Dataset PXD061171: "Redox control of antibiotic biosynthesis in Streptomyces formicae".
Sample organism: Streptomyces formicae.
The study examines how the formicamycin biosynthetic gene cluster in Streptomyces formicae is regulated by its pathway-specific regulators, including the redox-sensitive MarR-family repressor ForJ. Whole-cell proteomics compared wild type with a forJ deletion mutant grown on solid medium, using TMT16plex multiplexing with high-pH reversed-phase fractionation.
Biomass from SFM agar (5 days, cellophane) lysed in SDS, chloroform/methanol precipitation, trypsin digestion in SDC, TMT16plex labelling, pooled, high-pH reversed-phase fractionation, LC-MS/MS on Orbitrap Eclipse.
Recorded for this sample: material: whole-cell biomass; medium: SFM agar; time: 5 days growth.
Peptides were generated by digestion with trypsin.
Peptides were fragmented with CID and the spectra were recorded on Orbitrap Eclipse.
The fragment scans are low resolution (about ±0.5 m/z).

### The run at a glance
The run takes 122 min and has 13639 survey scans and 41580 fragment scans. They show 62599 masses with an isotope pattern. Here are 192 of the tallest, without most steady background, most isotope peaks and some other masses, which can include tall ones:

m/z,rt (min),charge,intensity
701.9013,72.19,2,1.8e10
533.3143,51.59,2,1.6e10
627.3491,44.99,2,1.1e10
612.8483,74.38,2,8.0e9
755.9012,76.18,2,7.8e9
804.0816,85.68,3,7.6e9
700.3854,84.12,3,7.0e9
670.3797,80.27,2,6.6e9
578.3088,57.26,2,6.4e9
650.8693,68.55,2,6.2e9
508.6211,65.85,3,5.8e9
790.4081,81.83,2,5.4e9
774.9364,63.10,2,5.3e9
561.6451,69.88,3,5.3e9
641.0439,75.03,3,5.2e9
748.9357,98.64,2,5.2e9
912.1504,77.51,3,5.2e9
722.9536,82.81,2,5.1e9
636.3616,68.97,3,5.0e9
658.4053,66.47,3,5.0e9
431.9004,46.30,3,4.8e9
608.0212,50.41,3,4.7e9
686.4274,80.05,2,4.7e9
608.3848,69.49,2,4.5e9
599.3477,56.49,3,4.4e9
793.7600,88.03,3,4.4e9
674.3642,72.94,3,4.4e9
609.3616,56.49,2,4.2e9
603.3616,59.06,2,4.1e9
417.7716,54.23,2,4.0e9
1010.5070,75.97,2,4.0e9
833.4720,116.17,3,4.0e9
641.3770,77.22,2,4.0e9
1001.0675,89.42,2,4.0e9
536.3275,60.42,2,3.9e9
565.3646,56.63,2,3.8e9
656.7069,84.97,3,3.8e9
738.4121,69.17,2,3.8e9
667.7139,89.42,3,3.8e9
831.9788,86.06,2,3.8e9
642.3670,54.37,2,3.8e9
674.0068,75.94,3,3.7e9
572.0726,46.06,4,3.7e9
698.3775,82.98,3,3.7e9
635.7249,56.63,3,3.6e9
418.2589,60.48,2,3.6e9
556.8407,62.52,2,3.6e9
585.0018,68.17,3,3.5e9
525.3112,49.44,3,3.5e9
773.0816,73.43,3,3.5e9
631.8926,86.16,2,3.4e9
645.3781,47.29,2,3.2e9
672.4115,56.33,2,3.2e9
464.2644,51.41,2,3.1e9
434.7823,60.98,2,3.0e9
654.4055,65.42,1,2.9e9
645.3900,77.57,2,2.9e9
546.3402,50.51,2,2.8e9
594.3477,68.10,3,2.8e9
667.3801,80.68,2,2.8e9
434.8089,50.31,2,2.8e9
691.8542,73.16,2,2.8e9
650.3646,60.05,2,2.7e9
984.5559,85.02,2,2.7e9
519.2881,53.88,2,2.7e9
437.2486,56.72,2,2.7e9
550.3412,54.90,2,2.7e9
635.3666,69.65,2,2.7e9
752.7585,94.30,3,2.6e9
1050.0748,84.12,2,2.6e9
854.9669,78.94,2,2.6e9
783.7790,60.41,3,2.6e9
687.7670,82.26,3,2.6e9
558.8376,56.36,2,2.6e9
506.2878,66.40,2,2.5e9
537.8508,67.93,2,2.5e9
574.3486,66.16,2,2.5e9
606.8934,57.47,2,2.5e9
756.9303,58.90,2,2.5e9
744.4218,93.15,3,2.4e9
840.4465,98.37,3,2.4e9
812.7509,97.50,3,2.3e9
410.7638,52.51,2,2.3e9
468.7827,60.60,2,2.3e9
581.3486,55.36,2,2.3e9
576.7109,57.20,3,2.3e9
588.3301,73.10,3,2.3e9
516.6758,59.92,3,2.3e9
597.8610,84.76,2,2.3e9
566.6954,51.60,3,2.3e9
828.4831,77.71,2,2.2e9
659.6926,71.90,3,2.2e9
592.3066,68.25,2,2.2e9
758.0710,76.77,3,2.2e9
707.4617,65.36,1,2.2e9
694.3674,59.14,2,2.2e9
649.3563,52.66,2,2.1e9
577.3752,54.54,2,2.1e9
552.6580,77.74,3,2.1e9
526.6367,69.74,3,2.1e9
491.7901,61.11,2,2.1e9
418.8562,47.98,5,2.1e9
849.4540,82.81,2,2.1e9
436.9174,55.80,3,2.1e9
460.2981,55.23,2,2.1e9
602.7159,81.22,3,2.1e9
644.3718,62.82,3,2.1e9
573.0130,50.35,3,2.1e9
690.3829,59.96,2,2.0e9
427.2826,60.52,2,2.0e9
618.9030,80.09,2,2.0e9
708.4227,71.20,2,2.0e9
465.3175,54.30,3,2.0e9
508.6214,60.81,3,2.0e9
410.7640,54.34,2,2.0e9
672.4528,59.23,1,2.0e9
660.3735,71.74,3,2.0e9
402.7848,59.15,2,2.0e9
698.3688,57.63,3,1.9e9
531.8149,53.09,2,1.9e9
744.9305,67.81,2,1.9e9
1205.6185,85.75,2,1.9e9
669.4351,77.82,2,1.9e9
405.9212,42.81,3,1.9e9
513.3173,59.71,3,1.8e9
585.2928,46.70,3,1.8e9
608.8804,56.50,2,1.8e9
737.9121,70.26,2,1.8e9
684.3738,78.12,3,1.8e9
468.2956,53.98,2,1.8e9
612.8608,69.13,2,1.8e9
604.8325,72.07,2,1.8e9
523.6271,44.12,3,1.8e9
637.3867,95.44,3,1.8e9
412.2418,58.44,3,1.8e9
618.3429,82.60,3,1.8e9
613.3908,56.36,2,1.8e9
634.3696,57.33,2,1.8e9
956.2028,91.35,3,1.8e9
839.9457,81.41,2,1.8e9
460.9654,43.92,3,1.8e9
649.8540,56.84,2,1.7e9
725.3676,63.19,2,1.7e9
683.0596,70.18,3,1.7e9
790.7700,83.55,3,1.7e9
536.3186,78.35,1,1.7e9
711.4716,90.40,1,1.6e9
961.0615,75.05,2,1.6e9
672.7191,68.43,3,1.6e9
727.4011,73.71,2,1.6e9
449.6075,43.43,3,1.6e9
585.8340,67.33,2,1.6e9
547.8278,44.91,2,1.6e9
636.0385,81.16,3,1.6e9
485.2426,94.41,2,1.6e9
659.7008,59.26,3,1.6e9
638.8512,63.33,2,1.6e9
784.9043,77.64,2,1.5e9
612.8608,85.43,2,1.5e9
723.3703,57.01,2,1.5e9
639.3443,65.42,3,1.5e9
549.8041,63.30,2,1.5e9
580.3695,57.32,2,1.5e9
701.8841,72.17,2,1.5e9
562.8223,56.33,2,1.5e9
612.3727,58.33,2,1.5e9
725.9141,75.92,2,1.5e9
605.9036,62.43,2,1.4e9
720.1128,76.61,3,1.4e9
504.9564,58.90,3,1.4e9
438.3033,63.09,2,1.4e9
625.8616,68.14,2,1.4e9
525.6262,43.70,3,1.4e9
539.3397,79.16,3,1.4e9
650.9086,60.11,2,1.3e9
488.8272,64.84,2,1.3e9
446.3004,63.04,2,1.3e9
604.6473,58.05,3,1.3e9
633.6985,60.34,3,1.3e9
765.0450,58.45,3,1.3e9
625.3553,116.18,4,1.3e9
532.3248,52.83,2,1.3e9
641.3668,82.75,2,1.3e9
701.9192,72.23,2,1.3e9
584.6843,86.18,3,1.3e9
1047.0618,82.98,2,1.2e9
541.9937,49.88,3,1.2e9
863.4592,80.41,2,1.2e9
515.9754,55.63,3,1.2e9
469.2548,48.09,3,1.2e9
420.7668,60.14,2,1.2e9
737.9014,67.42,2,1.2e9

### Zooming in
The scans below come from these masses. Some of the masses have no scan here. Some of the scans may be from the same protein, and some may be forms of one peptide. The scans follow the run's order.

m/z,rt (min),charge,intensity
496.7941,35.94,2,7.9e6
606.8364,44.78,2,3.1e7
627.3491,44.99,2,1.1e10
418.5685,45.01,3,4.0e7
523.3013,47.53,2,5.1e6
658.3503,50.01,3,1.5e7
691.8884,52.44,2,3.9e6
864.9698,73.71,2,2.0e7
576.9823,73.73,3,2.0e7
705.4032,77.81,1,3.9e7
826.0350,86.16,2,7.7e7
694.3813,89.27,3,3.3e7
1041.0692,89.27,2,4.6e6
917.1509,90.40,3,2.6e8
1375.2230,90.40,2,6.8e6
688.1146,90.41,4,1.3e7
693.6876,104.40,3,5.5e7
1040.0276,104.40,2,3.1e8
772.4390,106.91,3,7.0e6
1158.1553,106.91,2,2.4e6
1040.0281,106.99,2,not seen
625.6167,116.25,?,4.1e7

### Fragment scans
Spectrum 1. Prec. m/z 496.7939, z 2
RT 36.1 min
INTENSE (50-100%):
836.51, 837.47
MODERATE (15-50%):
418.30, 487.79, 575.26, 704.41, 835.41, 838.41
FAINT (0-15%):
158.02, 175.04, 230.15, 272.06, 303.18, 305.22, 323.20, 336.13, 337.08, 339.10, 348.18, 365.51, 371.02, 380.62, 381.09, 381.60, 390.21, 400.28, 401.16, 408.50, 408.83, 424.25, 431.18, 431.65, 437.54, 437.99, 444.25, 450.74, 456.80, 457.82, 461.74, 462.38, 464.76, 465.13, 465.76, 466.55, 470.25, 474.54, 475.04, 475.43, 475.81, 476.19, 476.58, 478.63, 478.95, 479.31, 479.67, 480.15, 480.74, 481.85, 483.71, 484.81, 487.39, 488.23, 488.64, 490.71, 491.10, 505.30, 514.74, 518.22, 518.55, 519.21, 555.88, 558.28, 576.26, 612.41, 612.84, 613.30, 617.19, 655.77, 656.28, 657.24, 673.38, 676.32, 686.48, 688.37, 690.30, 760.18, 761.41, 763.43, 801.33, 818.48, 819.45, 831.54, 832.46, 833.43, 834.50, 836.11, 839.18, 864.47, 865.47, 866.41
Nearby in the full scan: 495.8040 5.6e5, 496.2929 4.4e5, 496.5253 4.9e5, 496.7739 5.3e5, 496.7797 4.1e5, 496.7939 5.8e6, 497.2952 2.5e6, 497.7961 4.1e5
Fragment annotation: 175.04 y1 +R | 488.23 y5 | 575.26 y6 +S | 418.30 b1 +(+304.21)-I | 505.30 b2 +S | 818.48 b6 | 158.02 y1-NH3 | 487.39 b2-H2O | 390.21 a1 | 487.79 parent-H2O++ | 819.45 b6 isotope
Interpretation: (+304.21)-ISAGGQR
Assignment confidence: 0.85
Protein: DUF1023 domain-containing protein (J4032_17395, A0ABY3WP04)

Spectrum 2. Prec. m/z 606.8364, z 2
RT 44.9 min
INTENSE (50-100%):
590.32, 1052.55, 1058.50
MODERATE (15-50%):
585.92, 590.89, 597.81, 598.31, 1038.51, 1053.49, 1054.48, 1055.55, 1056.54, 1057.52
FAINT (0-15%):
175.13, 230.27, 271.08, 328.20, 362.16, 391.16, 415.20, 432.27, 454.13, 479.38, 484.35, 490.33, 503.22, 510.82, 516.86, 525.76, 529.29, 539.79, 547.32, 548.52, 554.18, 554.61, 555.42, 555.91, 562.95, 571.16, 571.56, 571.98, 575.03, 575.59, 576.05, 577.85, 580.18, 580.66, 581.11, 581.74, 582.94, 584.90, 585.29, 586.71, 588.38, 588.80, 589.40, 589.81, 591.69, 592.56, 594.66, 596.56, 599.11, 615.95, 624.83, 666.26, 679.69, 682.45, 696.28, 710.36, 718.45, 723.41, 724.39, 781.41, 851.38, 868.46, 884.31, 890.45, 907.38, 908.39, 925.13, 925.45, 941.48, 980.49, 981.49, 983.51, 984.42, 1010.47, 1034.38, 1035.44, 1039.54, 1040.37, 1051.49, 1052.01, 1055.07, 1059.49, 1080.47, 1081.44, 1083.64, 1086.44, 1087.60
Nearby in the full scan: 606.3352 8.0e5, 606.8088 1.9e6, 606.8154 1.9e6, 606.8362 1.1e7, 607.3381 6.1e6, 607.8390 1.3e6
Fragment annotation: 432.27 y4 | 503.22 y5 +A | 723.41 y7 +GY | 490.33 b2 +(+304.21)-GQ | 547.32 b3 +G | 710.36 b4 +Y | 781.41 b5 +A | 868.46 b6 +S | 925.45 b7 +G | 1038.51 b8 +L | 328.20 y3-NH3 | 415.20 y4-NH3 | 908.39 b7-NH3 | 597.81 parent-H2O++ | 548.52 b3 isotope | 724.39 y7 isotope | 1039.54 b8 isotope
Interpretation: (+304.21)-GQGYASGLR
Assignment confidence: 0.99
Protein: Tellurium resistance protein TerD (KY5_2444c, A0A291Q782)

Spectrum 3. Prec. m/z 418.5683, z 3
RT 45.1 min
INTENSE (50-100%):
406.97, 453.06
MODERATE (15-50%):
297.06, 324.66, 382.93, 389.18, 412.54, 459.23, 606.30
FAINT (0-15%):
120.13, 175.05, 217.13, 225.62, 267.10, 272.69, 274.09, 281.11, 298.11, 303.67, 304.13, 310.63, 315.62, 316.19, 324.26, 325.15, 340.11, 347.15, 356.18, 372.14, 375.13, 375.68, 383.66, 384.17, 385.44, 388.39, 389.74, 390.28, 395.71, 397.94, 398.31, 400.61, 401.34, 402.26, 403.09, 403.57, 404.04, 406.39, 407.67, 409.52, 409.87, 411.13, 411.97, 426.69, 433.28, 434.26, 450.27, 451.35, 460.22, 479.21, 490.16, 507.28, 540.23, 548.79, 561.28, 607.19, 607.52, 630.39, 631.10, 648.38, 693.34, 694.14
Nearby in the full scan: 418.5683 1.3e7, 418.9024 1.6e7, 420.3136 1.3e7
Fragment annotation: 402.26 y3 +QVR | 459.23 y4 +G | 606.30 y5 +F | 303.67 y5++ | 693.34 y6 +S | 347.15 y6++ | 433.28 b1 +(+304.21)-Q | 561.28 b2 +Q | 648.38 b3 +S | 324.66 b3++ | 398.31 b4++ +F | 630.39 b3-H2O | 389.18 b4-H2O++ | 412.54 parent-H2O+++ | 434.26 b1 isotope | 460.22 y4 isotope | 607.19 y5 isotope | 694.14 y6 isotope
Interpretation: (+304.21)-QQSFGQVR
Assignment confidence: 0.99
Protein: Tellurium resistance protein TerD (KY5_2444c, A0A291Q782)

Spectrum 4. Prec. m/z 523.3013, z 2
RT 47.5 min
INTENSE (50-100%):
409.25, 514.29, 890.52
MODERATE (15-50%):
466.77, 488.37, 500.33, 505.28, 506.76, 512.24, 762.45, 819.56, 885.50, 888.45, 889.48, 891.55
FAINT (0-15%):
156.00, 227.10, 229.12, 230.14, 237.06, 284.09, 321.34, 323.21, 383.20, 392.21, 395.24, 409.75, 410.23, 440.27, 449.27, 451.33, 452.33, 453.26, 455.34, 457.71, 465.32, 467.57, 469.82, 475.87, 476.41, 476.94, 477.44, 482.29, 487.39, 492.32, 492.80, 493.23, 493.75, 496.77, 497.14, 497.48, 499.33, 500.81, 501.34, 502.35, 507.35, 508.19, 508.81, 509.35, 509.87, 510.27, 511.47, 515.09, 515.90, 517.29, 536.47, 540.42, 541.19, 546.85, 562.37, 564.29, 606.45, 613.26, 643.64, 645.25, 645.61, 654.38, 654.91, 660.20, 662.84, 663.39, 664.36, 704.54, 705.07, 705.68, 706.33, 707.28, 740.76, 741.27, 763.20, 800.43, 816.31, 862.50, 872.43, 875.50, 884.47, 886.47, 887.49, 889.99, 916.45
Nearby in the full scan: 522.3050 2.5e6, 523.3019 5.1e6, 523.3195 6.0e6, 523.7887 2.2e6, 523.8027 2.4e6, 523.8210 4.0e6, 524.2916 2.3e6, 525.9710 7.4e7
Fragment annotation: 156.00 y1 +H | 227.10 y2 +A | 284.09 y3 +G | 383.20 y4 +V | 440.27 y5 +G | 541.19 y6 +T | 654.38 y7 +L | 392.21 b1 +(+304.21)-S | 505.28 b2 +L | 606.45 b3 +T | 663.39 b4 +G | 762.45 b5 +V | 819.56 b6 +G | 890.52 b7 +A | 487.39 b2-H2O | 514.29 parent-H2O++ | 664.36 b4 isotope | 891.55 b7 isotope
Interpretation: (+304.21)-SLTGVGAH
Assignment confidence: 0.99
Protein: Cation acetate symporter (J4032_25160, A0ABY3WNZ1)

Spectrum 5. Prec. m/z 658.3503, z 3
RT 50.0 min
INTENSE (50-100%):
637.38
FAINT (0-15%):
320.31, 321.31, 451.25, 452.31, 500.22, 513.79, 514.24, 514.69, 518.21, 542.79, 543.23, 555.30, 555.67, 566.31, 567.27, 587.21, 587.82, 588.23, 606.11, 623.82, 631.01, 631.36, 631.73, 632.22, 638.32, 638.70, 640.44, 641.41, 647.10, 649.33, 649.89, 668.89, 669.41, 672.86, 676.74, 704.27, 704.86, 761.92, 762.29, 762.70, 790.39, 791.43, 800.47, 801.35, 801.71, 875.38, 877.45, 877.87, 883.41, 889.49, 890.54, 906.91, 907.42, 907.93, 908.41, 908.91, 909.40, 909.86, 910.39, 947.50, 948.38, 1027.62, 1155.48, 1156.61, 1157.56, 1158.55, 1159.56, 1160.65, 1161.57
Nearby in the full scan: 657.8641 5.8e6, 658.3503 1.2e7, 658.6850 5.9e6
Fragment annotation: 451.25 y1 +K(+304.21) | 566.31 y2 +D | 637.38 y3 +A | 800.47 y4 +Y | 947.50 y5 +M(+15.99) | 542.79 y6++ +H | 790.39 b5 | 889.49 b6 +V | 513.79 b7++ +H | 452.31 y1 isotope | 567.27 y2 isotope | 638.32 y3 isotope | 801.35 y4 isotope | 890.54 b6 isotope | 948.38 y5 isotope
Interpretation: (+304.21)-NVSGQVHM(+15.99)YADK(+304.21)
Assignment confidence: 0.99
Protein: UvrABC system protein B (uvrB, A0ABY3WVB4)

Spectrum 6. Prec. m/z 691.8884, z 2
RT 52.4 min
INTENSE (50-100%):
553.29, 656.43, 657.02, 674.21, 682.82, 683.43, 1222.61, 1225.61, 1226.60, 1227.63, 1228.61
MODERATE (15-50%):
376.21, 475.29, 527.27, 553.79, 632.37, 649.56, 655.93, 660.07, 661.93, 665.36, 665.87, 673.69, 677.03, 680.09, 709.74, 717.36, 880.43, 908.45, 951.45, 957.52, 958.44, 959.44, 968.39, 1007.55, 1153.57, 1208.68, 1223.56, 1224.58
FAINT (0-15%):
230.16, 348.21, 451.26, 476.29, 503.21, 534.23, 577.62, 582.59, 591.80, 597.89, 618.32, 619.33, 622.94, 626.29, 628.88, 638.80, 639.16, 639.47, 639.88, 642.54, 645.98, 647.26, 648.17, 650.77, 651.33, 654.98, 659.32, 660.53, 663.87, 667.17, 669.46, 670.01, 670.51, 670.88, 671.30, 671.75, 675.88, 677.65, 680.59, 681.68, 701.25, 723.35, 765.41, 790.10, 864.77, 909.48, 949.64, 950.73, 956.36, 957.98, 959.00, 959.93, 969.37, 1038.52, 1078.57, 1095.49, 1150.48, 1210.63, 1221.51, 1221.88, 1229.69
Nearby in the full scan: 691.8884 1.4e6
Against scan 2, this peptide measures about 170.10 Da heavier. The peaks in common include that scan's y5 and y7. Shifted by that mass: scan 2's b3 to 717.36 (b5 here), b4 to 880.43 (b6 here), b5 to 951.45 (b7 here), b6 to 1038.52 (b8 here), b7 to 1095.49 (b9 here).
Fragment annotation: 503.21 y5 | 723.35 y7 +GY | 908.45 y9 +GQ | 1007.55 y10 +V | 376.21 b1 +(+304.21)-A | 475.29 b2 +V | 717.36 b5 +GQG | 880.43 b6 +Y | 951.45 b7 +A | 1038.52 b8 +S | 1095.49 b9 +G | 1208.68 b10 +L | 1078.57 b9-NH3 | 348.21 a1 | 632.37 a4 | 682.82 parent-H2O++ | 476.29 b2 isotope | 909.48 y9 isotope
Interpretation: (+304.21)-AVGQGYASGLR
Assignment confidence: 0.99
Protein: Tellurium resistance protein TerD (KY5_2444c, A0A291Q782)

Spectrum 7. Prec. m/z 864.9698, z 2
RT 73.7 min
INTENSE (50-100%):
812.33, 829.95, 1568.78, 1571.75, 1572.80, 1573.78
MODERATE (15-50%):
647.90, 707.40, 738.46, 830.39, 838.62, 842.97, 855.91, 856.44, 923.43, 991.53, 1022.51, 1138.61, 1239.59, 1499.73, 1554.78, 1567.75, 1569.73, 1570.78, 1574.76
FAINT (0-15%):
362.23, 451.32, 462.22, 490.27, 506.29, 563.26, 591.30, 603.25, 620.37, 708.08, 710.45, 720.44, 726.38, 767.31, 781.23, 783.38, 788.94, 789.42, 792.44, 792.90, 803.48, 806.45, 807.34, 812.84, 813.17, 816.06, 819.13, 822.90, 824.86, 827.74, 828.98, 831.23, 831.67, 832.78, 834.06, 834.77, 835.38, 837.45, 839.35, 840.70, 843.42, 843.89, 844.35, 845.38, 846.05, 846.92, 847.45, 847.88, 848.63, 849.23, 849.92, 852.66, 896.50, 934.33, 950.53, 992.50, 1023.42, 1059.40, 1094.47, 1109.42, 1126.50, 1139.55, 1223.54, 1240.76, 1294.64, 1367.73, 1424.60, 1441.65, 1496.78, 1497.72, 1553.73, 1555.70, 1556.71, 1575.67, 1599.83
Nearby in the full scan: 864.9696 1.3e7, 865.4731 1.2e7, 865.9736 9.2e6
Fragment annotation: 506.29 y4 | 620.37 y5 +N | 707.40 y6 +S | 806.45 y7 +V | 991.53 y9 +GQ | 1138.61 y10 +F | 1239.59 y11 +T | 1367.73 y12 +Q | 362.23 b1 +(+304.21)-G | 490.27 b2 +Q | 591.30 b3 +T | 738.46 b4 +F | 923.43 b6 +GQ | 1022.51 b7 +V | 1223.54 b9 +SN | 1294.64 b10 +A | 1441.65 b11 +F | 1554.78 b12 +I | 603.25 y5-NH3 | 789.42 y7-NH3 | 720.44 b4-H2O | 1424.60 b11-NH3 | 462.22 a2 | 563.26 a3 | 710.45 a4 | 855.91 parent-H2O++ | 807.34 y7 isotope | 992.50 y9 isotope | 1023.42 b7 isotope | 1139.55 y10 isotope | 1240.76 y11 isotope | 1555.70 b12 isotope
Interpretation: (+304.21)-GQTFGQVSNAFIR
Assignment confidence: 0.99
Protein: a variant or close relative of Tellurium resistance protein TerD (KY5_2444c, A0A291Q782)

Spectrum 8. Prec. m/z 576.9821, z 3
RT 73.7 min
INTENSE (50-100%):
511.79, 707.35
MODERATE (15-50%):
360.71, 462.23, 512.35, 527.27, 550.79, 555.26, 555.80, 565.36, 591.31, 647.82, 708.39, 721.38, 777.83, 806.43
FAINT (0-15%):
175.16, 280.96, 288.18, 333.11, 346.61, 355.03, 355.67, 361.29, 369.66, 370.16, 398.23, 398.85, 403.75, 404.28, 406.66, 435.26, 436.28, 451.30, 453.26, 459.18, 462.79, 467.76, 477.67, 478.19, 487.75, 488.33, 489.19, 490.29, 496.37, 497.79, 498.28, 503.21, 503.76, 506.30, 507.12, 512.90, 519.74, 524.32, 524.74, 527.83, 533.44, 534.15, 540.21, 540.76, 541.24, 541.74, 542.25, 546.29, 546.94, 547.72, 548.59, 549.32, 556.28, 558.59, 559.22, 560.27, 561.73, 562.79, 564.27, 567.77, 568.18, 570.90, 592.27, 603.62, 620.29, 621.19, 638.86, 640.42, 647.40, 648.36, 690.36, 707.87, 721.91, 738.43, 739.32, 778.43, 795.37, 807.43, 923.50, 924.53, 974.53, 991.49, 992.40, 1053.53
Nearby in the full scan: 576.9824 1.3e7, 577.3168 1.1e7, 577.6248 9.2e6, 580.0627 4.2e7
The same neutral mass as scan 7, in a different charge state and at about the same time. Shared peaks include scan 7's b3, b4, b6, y4, y5, y6, y7 and y9.
Fragment annotation: 175.16 y1 +R | 288.18 y2 +I | 435.26 y3 +F | 506.30 y4 +A | 620.29 y5 +N | 707.35 y6 +S | 806.43 y7 +V | 403.75 y7++ | 467.76 y8++ +Q | 991.49 y9 +G | 496.37 y9++ | 591.31 b3 +(+304.21)-GQT | 738.43 b4 +F | 369.66 b4++ | 795.37 b5 +G | 398.23 b5++ | 923.50 b6 +Q | 511.79 b7++ +V | 555.26 b8++ +S | 647.82 b10++ +NA | 777.83 b12++ +FI | 453.26 b6-H2O++ | 462.23 a2 or b6++ | 721.38 b11++ or b4-NH3 | 436.28 y3 isotope | 507.12 y4 isotope | 592.27 b3 isotope | 621.19 y5 isotope | 739.32 b4 isotope | 807.43 y7 isotope | 924.53 b6 isotope | 992.40 y9 isotope
Interpretation: (+304.21)-GQTFGQVSNAFIR
Assignment confidence: 0.99
Protein: a variant or close relative of Tellurium resistance protein TerD (KY5_2444c, A0A291Q782)

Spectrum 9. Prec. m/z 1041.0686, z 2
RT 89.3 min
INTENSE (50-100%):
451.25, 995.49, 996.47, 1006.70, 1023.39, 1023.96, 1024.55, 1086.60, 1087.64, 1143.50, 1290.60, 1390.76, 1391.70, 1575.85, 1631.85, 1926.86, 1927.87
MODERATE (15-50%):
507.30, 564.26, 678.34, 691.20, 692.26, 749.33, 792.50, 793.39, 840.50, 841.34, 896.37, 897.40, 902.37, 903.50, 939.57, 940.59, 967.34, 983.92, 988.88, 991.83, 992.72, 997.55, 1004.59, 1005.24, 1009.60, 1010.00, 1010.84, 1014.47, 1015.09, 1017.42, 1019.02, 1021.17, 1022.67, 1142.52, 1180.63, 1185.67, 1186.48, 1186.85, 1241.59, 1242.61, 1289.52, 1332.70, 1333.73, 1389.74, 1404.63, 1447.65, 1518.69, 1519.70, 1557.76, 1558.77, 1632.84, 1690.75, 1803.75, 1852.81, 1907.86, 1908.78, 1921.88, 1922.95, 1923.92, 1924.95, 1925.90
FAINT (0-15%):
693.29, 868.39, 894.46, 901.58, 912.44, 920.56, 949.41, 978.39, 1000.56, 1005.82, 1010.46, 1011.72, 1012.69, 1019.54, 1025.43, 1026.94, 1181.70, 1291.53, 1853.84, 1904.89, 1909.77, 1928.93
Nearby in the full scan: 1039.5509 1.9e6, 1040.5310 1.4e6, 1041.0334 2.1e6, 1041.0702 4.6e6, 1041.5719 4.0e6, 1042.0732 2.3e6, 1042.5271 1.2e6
Fragment annotation: 451.25 y1 +K(+304.21) | 564.26 y2 +L | 678.34 y3 +N | 792.50 y4 +N | 939.57 y5 +F | 1086.60 y6 +F | 1185.67 y7 +V | 1332.70 y8 +F | 507.30 b2 +(+304.21)-SD | 749.33 b4 +QN | 896.37 b5 +F | 995.49 b6 +V | 1142.52 b7 +F | 1289.52 b8 +F | 978.39 b6-NH3 | 868.39 a5 | 793.39 y4 isotope | 1186.48 y7 isotope
Interpretation: (+304.21)-SDQNFVFFNNLK(+304.21)
Assignment confidence: 0.90
Protein: Tellurium resistance protein TerD (KY5_2444c, A0A291Q782)

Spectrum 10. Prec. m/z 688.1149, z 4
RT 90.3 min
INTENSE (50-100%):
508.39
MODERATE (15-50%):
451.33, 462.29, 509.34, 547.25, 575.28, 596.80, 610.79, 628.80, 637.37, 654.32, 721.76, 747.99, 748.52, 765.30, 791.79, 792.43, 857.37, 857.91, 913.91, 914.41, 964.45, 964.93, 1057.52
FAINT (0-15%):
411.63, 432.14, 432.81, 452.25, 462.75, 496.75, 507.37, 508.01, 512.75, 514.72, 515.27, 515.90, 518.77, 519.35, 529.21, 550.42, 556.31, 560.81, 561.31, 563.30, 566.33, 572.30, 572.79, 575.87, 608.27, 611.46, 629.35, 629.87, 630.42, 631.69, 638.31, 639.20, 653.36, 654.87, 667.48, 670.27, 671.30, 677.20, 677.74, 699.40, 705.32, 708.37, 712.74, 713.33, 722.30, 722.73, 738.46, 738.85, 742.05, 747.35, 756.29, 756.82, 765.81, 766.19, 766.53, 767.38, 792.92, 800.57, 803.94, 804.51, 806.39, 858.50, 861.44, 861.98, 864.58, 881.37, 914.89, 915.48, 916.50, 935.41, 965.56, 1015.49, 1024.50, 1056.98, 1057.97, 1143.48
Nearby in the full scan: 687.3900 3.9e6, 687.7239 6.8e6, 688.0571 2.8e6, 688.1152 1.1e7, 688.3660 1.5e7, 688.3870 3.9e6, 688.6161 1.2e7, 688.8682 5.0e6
Fragment annotation: 451.33 y1 +K(+304.21) | 508.39 y2 +G | 637.37 y3 +E | 708.37 y4 +A | 654.32 y10++ | 747.35 y12++ +DA | 803.94 y13++ +L | 861.44 y14++ +D | 507.37 b2 +(+304.21)-TT | 608.27 b3 +T | 881.37 b6 +GTD | 1143.48 b8 +FD | 721.76 b11++ +LDA | 765.30 b12++ +S | 857.37 b14++ +AI | 914.41 b15++ +L | 964.45 b16++ +T | 1056.98 b18++ +NA | 748.52 b5-H2O | 452.25 y1 isotope | 509.34 y2 isotope | 638.31 y3 isotope
Interpretation: (+304.21)-TTTGTDFDLDASAILTNAEGK(+304.21)
Assignment confidence: 0.99
Protein: Tellurium resistance protein TerD (KY5_2444c, A0A291Q782)

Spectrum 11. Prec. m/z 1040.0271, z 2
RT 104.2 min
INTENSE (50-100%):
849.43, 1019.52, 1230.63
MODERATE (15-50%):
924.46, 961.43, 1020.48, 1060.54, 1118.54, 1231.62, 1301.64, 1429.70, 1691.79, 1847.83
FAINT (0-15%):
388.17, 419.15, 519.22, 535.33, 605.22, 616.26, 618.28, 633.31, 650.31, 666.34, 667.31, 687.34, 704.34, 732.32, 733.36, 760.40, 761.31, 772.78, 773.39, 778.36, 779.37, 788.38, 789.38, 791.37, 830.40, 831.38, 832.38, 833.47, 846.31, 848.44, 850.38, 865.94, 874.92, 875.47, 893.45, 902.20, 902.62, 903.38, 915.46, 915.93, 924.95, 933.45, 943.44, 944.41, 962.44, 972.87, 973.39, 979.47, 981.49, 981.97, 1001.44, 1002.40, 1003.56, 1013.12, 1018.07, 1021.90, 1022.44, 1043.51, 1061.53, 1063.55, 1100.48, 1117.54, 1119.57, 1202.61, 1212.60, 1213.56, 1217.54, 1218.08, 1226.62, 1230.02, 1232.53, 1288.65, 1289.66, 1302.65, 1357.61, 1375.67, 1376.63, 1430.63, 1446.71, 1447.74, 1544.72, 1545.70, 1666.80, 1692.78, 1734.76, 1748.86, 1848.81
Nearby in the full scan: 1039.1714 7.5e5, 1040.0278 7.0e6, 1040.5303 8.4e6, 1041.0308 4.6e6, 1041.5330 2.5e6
Fragment annotation: 388.17 y4 | 535.33 y5 +F | 650.31 y6 +D | 778.36 y7 +Q | 849.43 y8 +A | 962.44 y9 +I | 1019.52 y10 +G | 1288.65 y12 +LR | 1666.80 y16 | 791.37 b9 | 1060.54 b11 +LR | 1117.54 b12 +G | 1230.63 b13 +I | 1301.64 b14 +A | 1429.70 b15 +Q | 1544.72 b16 +D | 1691.79 b17 +F | 1748.86 b18 +G | 874.92 b18++ | 1847.83 b19 +V | 924.46 b19++ | 633.31 y6-NH3 | 760.40 y7-H2O | 831.38 y8-H2O | 832.38 y8-NH3 | 944.41 y9-H2O | 1001.44 y10-H2O | 773.39 b9-H2O | 1043.51 b11-NH3 | 1100.48 b12-NH3 | 1212.60 b13-H2O | 1213.56 b13-NH3 | 1202.61 a13 | 779.37 y7 isotope | 833.47 y8-NH3 isotope | 850.38 y8 isotope | 1020.48 y10 isotope | 1061.53 b11 isotope | 1231.62 b13 isotope | 1289.66 y12 isotope | 1302.65 b14 isotope | 1430.63 b15 isotope | 1545.70 b16 isotope | 1692.78 b17 isotope | 1848.81 b19 isotope
Interpretation: AVGQGYASGLRGIAQDFGVNV
Assignment confidence: 0.65
Other candidates: AVGQGYAGSLRGIAQDFGVNV, 0.20
The order of two neighbouring residues is in doubt.
Protein: Tellurium resistance protein TerD (KY5_2444c, A0A291Q782), if the peptide is right

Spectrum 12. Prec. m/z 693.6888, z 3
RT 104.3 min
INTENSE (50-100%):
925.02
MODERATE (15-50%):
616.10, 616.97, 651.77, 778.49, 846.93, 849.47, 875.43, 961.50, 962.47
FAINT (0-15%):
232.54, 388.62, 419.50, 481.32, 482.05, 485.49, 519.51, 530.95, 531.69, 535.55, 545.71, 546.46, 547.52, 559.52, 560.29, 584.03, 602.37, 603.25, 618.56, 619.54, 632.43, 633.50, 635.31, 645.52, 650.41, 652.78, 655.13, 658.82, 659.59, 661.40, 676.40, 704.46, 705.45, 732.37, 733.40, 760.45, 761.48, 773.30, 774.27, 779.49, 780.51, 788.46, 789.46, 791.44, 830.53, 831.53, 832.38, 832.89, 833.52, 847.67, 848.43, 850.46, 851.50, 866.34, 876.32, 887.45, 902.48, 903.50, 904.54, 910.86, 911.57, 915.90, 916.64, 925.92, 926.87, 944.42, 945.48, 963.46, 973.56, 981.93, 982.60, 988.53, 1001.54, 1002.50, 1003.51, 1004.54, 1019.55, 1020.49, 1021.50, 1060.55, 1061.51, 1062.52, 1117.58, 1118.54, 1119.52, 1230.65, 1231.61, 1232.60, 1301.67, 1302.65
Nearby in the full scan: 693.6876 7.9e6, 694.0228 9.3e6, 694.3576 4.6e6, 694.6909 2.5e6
Fragment annotation: 650.41 y6 | 778.49 y7 +Q | 849.47 y8 +A | 962.47 y9 +I | 1019.55 y10 +G | 791.44 b9 | 1060.55 b11 +LR | 530.95 b11++ | 1117.58 b12 +G | 559.52 b12++ | 1230.65 b13 +I | 616.10 b13++ | 1301.67 b14 +A | 651.77 b14++ | 875.43 b18++ | 945.48 y9-NH3 | 1001.54 y10-H2O | 773.30 b9-H2O or b16++ | 779.49 y7 isotope | 850.46 y8 isotope | 963.46 y9 isotope
Interpretation: AVGQGYASGLRGIAQDFGVNV
Assignment confidence: 0.99
Protein: Tellurium resistance protein TerD (KY5_2444c, A0A291Q782)

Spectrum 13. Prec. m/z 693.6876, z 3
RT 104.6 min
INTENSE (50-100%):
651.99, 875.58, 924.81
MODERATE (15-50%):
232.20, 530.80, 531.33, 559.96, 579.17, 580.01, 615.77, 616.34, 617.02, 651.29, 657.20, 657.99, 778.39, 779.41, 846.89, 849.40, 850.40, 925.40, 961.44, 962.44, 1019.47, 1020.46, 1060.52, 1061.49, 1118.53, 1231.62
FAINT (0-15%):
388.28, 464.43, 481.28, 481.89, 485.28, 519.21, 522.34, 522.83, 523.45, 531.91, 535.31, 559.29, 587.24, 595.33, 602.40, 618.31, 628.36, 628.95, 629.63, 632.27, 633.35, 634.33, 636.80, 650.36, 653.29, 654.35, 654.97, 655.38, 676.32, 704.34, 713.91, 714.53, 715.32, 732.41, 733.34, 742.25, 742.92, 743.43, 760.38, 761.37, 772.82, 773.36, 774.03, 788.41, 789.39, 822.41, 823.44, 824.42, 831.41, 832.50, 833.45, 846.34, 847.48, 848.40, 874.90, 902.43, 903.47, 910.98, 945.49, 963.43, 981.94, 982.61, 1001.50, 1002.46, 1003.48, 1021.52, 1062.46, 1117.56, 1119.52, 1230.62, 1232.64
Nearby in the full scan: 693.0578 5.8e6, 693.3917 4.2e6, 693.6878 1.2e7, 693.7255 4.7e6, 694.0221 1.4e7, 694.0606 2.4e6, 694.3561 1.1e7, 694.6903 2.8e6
Same precursor as scan 12 and at about the same time. Shared peaks include scan 12's b13, b13++, b14++, y6, y7, y8, y9 and y10.
Fragment annotation: 232.20 y2 +NV | 388.28 y4 +GV | 535.31 y5 +F | 650.36 y6 +D | 778.39 y7 +Q | 849.40 y8 +A | 962.44 y9 +I | 1019.47 y10 +G | 1060.52 b11 | 530.80 b11++ | 1117.56 b12 +G | 1230.62 b13 +I | 615.77 b13++ | 651.29 b14++ +A | 846.89 b17++ +QDF | 874.90 b18++ +G | 924.81 b19++ +V | 632.27 y6-H2O | 633.35 y6-NH3 | 760.38 y7-H2O | 761.37 y7-NH3 | 831.41 y8-H2O | 945.49 y9-NH3 | 1001.50 y10-H2O | 559.29 b12++ or b6-NH3 | 773.36 b9-H2O or b16++ | 634.33 y6-NH3 isotope | 850.40 y8 isotope | 963.43 y9 isotope
Interpretation: AVGQGYASGLRGIAQDFGVNV
Assignment confidence: 0.90
Protein: Tellurium resistance protein TerD (KY5_2444c, A0A291Q782)

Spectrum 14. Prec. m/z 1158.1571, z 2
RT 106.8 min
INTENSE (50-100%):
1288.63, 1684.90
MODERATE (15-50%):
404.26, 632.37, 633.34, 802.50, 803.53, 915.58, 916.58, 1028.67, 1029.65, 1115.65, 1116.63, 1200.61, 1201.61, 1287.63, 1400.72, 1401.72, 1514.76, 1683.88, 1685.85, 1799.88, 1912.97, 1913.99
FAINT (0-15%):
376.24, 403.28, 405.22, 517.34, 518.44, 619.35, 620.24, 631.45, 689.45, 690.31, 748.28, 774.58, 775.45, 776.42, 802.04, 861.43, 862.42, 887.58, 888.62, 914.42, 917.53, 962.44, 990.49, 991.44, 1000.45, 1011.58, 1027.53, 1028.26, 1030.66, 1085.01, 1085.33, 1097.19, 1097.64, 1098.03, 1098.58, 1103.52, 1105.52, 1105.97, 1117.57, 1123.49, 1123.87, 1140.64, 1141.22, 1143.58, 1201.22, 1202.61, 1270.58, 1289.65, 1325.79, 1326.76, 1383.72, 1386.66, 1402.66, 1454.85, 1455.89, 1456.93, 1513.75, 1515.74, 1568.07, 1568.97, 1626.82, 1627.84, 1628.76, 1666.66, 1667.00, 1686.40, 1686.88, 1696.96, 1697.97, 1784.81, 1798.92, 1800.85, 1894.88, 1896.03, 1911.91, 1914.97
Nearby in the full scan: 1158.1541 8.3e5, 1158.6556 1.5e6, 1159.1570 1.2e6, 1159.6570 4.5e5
Fragment annotation: 403.28 y3 +DLR | 619.35 y5 +SE | 748.28 y6 +E | 861.43 y7 +L | 990.49 y8 +E | 1200.61 y10 +PL | 1287.63 y11 +S | 1400.72 y12 +L | 1513.75 y13 +I | 1683.88 y15 +GL | 1798.92 y16 +D | 1911.91 y17 +I | 404.26 b1 +(+304.21)-V | 517.34 b2 +I | 632.37 b3 +D | 689.45 b4 +G | 802.50 b5 +L | 915.58 b6 +I | 1028.67 b7 +L | 1115.65 b8 +S | 1325.79 b10 +PL | 1454.85 b11 +E | 1696.96 b13 +LE | 1912.97 b15 +SE | 1270.58 y11-NH3 | 1097.64 b8-H2O | 376.24 a1 | 774.58 a5 | 887.58 a6 | 405.22 b1 isotope | 518.44 b2 isotope | 620.24 y5 isotope | 633.34 b3 isotope | 690.31 b4 isotope | 803.53 b5 isotope | 916.58 b6 isotope | 1326.76 b10 isotope | 1913.99 b15 isotope
Interpretation: (+304.21)-VIDGLILSPLELESEDLR
Assignment confidence: 0.99
Protein: Transcriptional regulator (KY5_7373c, A0A291QL18)

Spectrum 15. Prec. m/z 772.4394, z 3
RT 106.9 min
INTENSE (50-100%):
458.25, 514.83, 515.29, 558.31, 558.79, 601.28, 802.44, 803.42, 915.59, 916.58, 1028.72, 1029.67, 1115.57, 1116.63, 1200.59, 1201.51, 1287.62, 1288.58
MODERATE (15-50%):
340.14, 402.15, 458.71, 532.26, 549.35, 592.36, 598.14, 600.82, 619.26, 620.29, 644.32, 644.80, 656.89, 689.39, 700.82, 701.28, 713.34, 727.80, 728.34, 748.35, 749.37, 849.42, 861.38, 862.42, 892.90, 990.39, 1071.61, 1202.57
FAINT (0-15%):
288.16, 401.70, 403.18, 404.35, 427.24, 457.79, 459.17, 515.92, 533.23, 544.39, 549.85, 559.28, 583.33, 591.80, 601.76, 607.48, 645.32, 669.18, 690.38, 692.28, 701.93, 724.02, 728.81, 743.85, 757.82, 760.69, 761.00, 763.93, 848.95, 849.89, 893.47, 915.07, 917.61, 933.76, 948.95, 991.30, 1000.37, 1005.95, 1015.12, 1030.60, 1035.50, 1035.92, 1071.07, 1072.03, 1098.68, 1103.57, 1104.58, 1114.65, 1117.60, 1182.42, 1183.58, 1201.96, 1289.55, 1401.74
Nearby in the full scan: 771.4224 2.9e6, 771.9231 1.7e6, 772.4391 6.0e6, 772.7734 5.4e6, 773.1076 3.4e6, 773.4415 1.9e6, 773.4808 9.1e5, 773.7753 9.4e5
The same neutral mass as scan 14, at another charge and at about the same time. The peaks in common include that scan's b8, y3, y5, y6, y7, y8, y10 and y11.
Fragment annotation: 288.16 y2 +LR | 403.18 y3 +D | 532.26 y4 +E | 619.26 y5 +S | 748.35 y6 +E | 861.38 y7 +L | 990.39 y8 +E | 1103.57 y9 +L | 1200.59 y10 +P | 600.82 y10++ | 1287.62 y11 +S | 644.80 y11++ | 701.28 y12++ +L | 689.39 b4 | 802.44 b5 +L | 915.59 b6 +I | 1028.72 b7 +L | 1115.57 b8 +S | 848.95 b13++ | 892.90 b14++ +S | 1071.07 b17++ +EDL | 1098.68 b8-NH3 | 533.23 y4 isotope | 690.38 b4 isotope | 749.37 y6 isotope | 803.42 b5 isotope | 916.58 b6 isotope | 991.30 y8 isotope | 1288.58 y11 isotope
Interpretation: (+304.21)-VIDGLILSPLELESEDLR
Assignment confidence: 0.99
Protein: Transcriptional regulator (KY5_7373c, A0A291QL18)

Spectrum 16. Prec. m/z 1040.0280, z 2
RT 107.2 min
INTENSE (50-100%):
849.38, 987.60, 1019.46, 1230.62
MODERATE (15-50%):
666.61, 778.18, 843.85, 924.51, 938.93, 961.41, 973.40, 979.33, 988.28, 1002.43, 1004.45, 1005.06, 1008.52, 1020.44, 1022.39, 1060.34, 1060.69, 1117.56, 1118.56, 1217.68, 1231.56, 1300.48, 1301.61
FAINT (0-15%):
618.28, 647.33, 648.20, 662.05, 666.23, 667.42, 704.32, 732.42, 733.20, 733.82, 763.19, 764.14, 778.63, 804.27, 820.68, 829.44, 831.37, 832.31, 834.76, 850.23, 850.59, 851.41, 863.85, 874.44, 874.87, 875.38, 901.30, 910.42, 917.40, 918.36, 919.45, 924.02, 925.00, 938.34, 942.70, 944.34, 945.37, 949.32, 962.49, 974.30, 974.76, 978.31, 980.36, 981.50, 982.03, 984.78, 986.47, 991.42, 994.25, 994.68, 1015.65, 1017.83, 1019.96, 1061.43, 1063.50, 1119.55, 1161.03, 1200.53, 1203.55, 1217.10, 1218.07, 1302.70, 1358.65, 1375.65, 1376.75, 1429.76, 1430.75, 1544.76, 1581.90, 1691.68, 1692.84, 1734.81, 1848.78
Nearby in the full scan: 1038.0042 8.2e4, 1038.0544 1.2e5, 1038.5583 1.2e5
The same neutral mass as scan 13, at another charge, but 3 min later. The peaks in common include that scan's b12, b13, y8, y9 and y10.
Fragment annotation: 849.38 y8 | 962.49 y9 +I | 1019.46 y10 +G | 1004.45 y20++ | 647.33 b7 | 1117.56 b12 | 1230.62 b13 +I | 1301.61 b14 +A | 1429.76 b15 +Q | 1544.76 b16 +D | 1691.68 b17 +F | 981.50 b20++ +GVN | 831.37 y8-H2O | 832.31 y8-NH3 | 1002.43 y10-NH3 | 850.23 y8 isotope | 1231.56 b13 isotope | 1302.70 b14 isotope | 1430.75 b15 isotope | 1692.84 b17 isotope
Interpretation: AVGQGYASGLRGIAQDFGVNV
Assignment confidence: 0.90
Protein: Tellurium resistance protein TerD (KY5_2444c, A0A291Q782)

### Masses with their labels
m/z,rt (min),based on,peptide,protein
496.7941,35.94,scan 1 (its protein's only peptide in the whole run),(+304.21)-ISAGGQR,DUF1023 domain-containing protein (A0ABY3WP04) (rests on one peptide)
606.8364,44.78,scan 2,(+304.21)-GQGYASGLR,Tellurium resistance protein TerD (A0A291Q782)
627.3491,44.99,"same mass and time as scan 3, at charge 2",(+304.21)-QQSFGQVR,Tellurium resistance protein TerD (A0A291Q782)
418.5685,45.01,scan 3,(+304.21)-QQSFGQVR,Tellurium resistance protein TerD (A0A291Q782)
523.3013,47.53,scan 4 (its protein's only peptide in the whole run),(+304.21)-SLTGVGAH,Cation acetate symporter (A0ABY3WNZ1) (rests on one peptide)
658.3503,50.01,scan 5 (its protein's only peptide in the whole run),(+304.21)-NVSGQVHM(+15.99)YADK(+304.21),uvrB (rests on one peptide)
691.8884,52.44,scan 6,(+304.21)-AVGQGYASGLR,Tellurium resistance protein TerD (A0A291Q782)
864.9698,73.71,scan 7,(+304.21)-GQTFGQVSNAFIR,a variant or close relative of Tellurium resistance protein TerD (A0A291Q782)
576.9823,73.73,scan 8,(+304.21)-GQTFGQVSNAFIR,a variant or close relative of Tellurium resistance protein TerD (A0A291Q782)
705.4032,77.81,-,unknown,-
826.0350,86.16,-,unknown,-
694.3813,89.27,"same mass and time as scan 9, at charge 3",(+304.21)-SDQNFVFFNNLK(+304.21),Tellurium resistance protein TerD (A0A291Q782)
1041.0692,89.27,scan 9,(+304.21)-SDQNFVFFNNLK(+304.21),Tellurium resistance protein TerD (A0A291Q782)
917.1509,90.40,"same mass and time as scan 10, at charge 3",(+304.21)-TTTGTDFDLDASAILTNAEGK(+304.21),Tellurium resistance protein TerD (A0A291Q782)
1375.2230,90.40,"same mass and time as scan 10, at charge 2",(+304.21)-TTTGTDFDLDASAILTNAEGK(+304.21),Tellurium resistance protein TerD (A0A291Q782)
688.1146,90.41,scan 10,(+304.21)-TTTGTDFDLDASAILTNAEGK(+304.21),Tellurium resistance protein TerD (A0A291Q782)
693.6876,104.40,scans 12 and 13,AVGQGYASGLRGIAQDFGVNV,Tellurium resistance protein TerD (A0A291Q782)
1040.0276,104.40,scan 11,AVGQGYASGLRGIAQDFGVNV (uncertain),"Tellurium resistance protein TerD (A0A291Q782), if the peptide is right"
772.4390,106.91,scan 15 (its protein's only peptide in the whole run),(+304.21)-VIDGLILSPLELESEDLR,Transcriptional regulator (A0A291QL18) (rests on one peptide)
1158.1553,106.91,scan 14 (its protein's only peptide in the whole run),(+304.21)-VIDGLILSPLELESEDLR,Transcriptional regulator (A0A291QL18) (rests on one peptide)
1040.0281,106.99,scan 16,AVGQGYASGLRGIAQDFGVNV,Tellurium resistance protein TerD (A0A291Q782)
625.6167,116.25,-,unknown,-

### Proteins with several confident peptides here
- Scans 2, 3, 6, 7, 8, 9, 10, 12, 13 and 16: 7 peptides of Tellurium resistance protein TerD (KY5_2444c, A0A291Q782) or of its close relatives. Scan 11 may belong here too.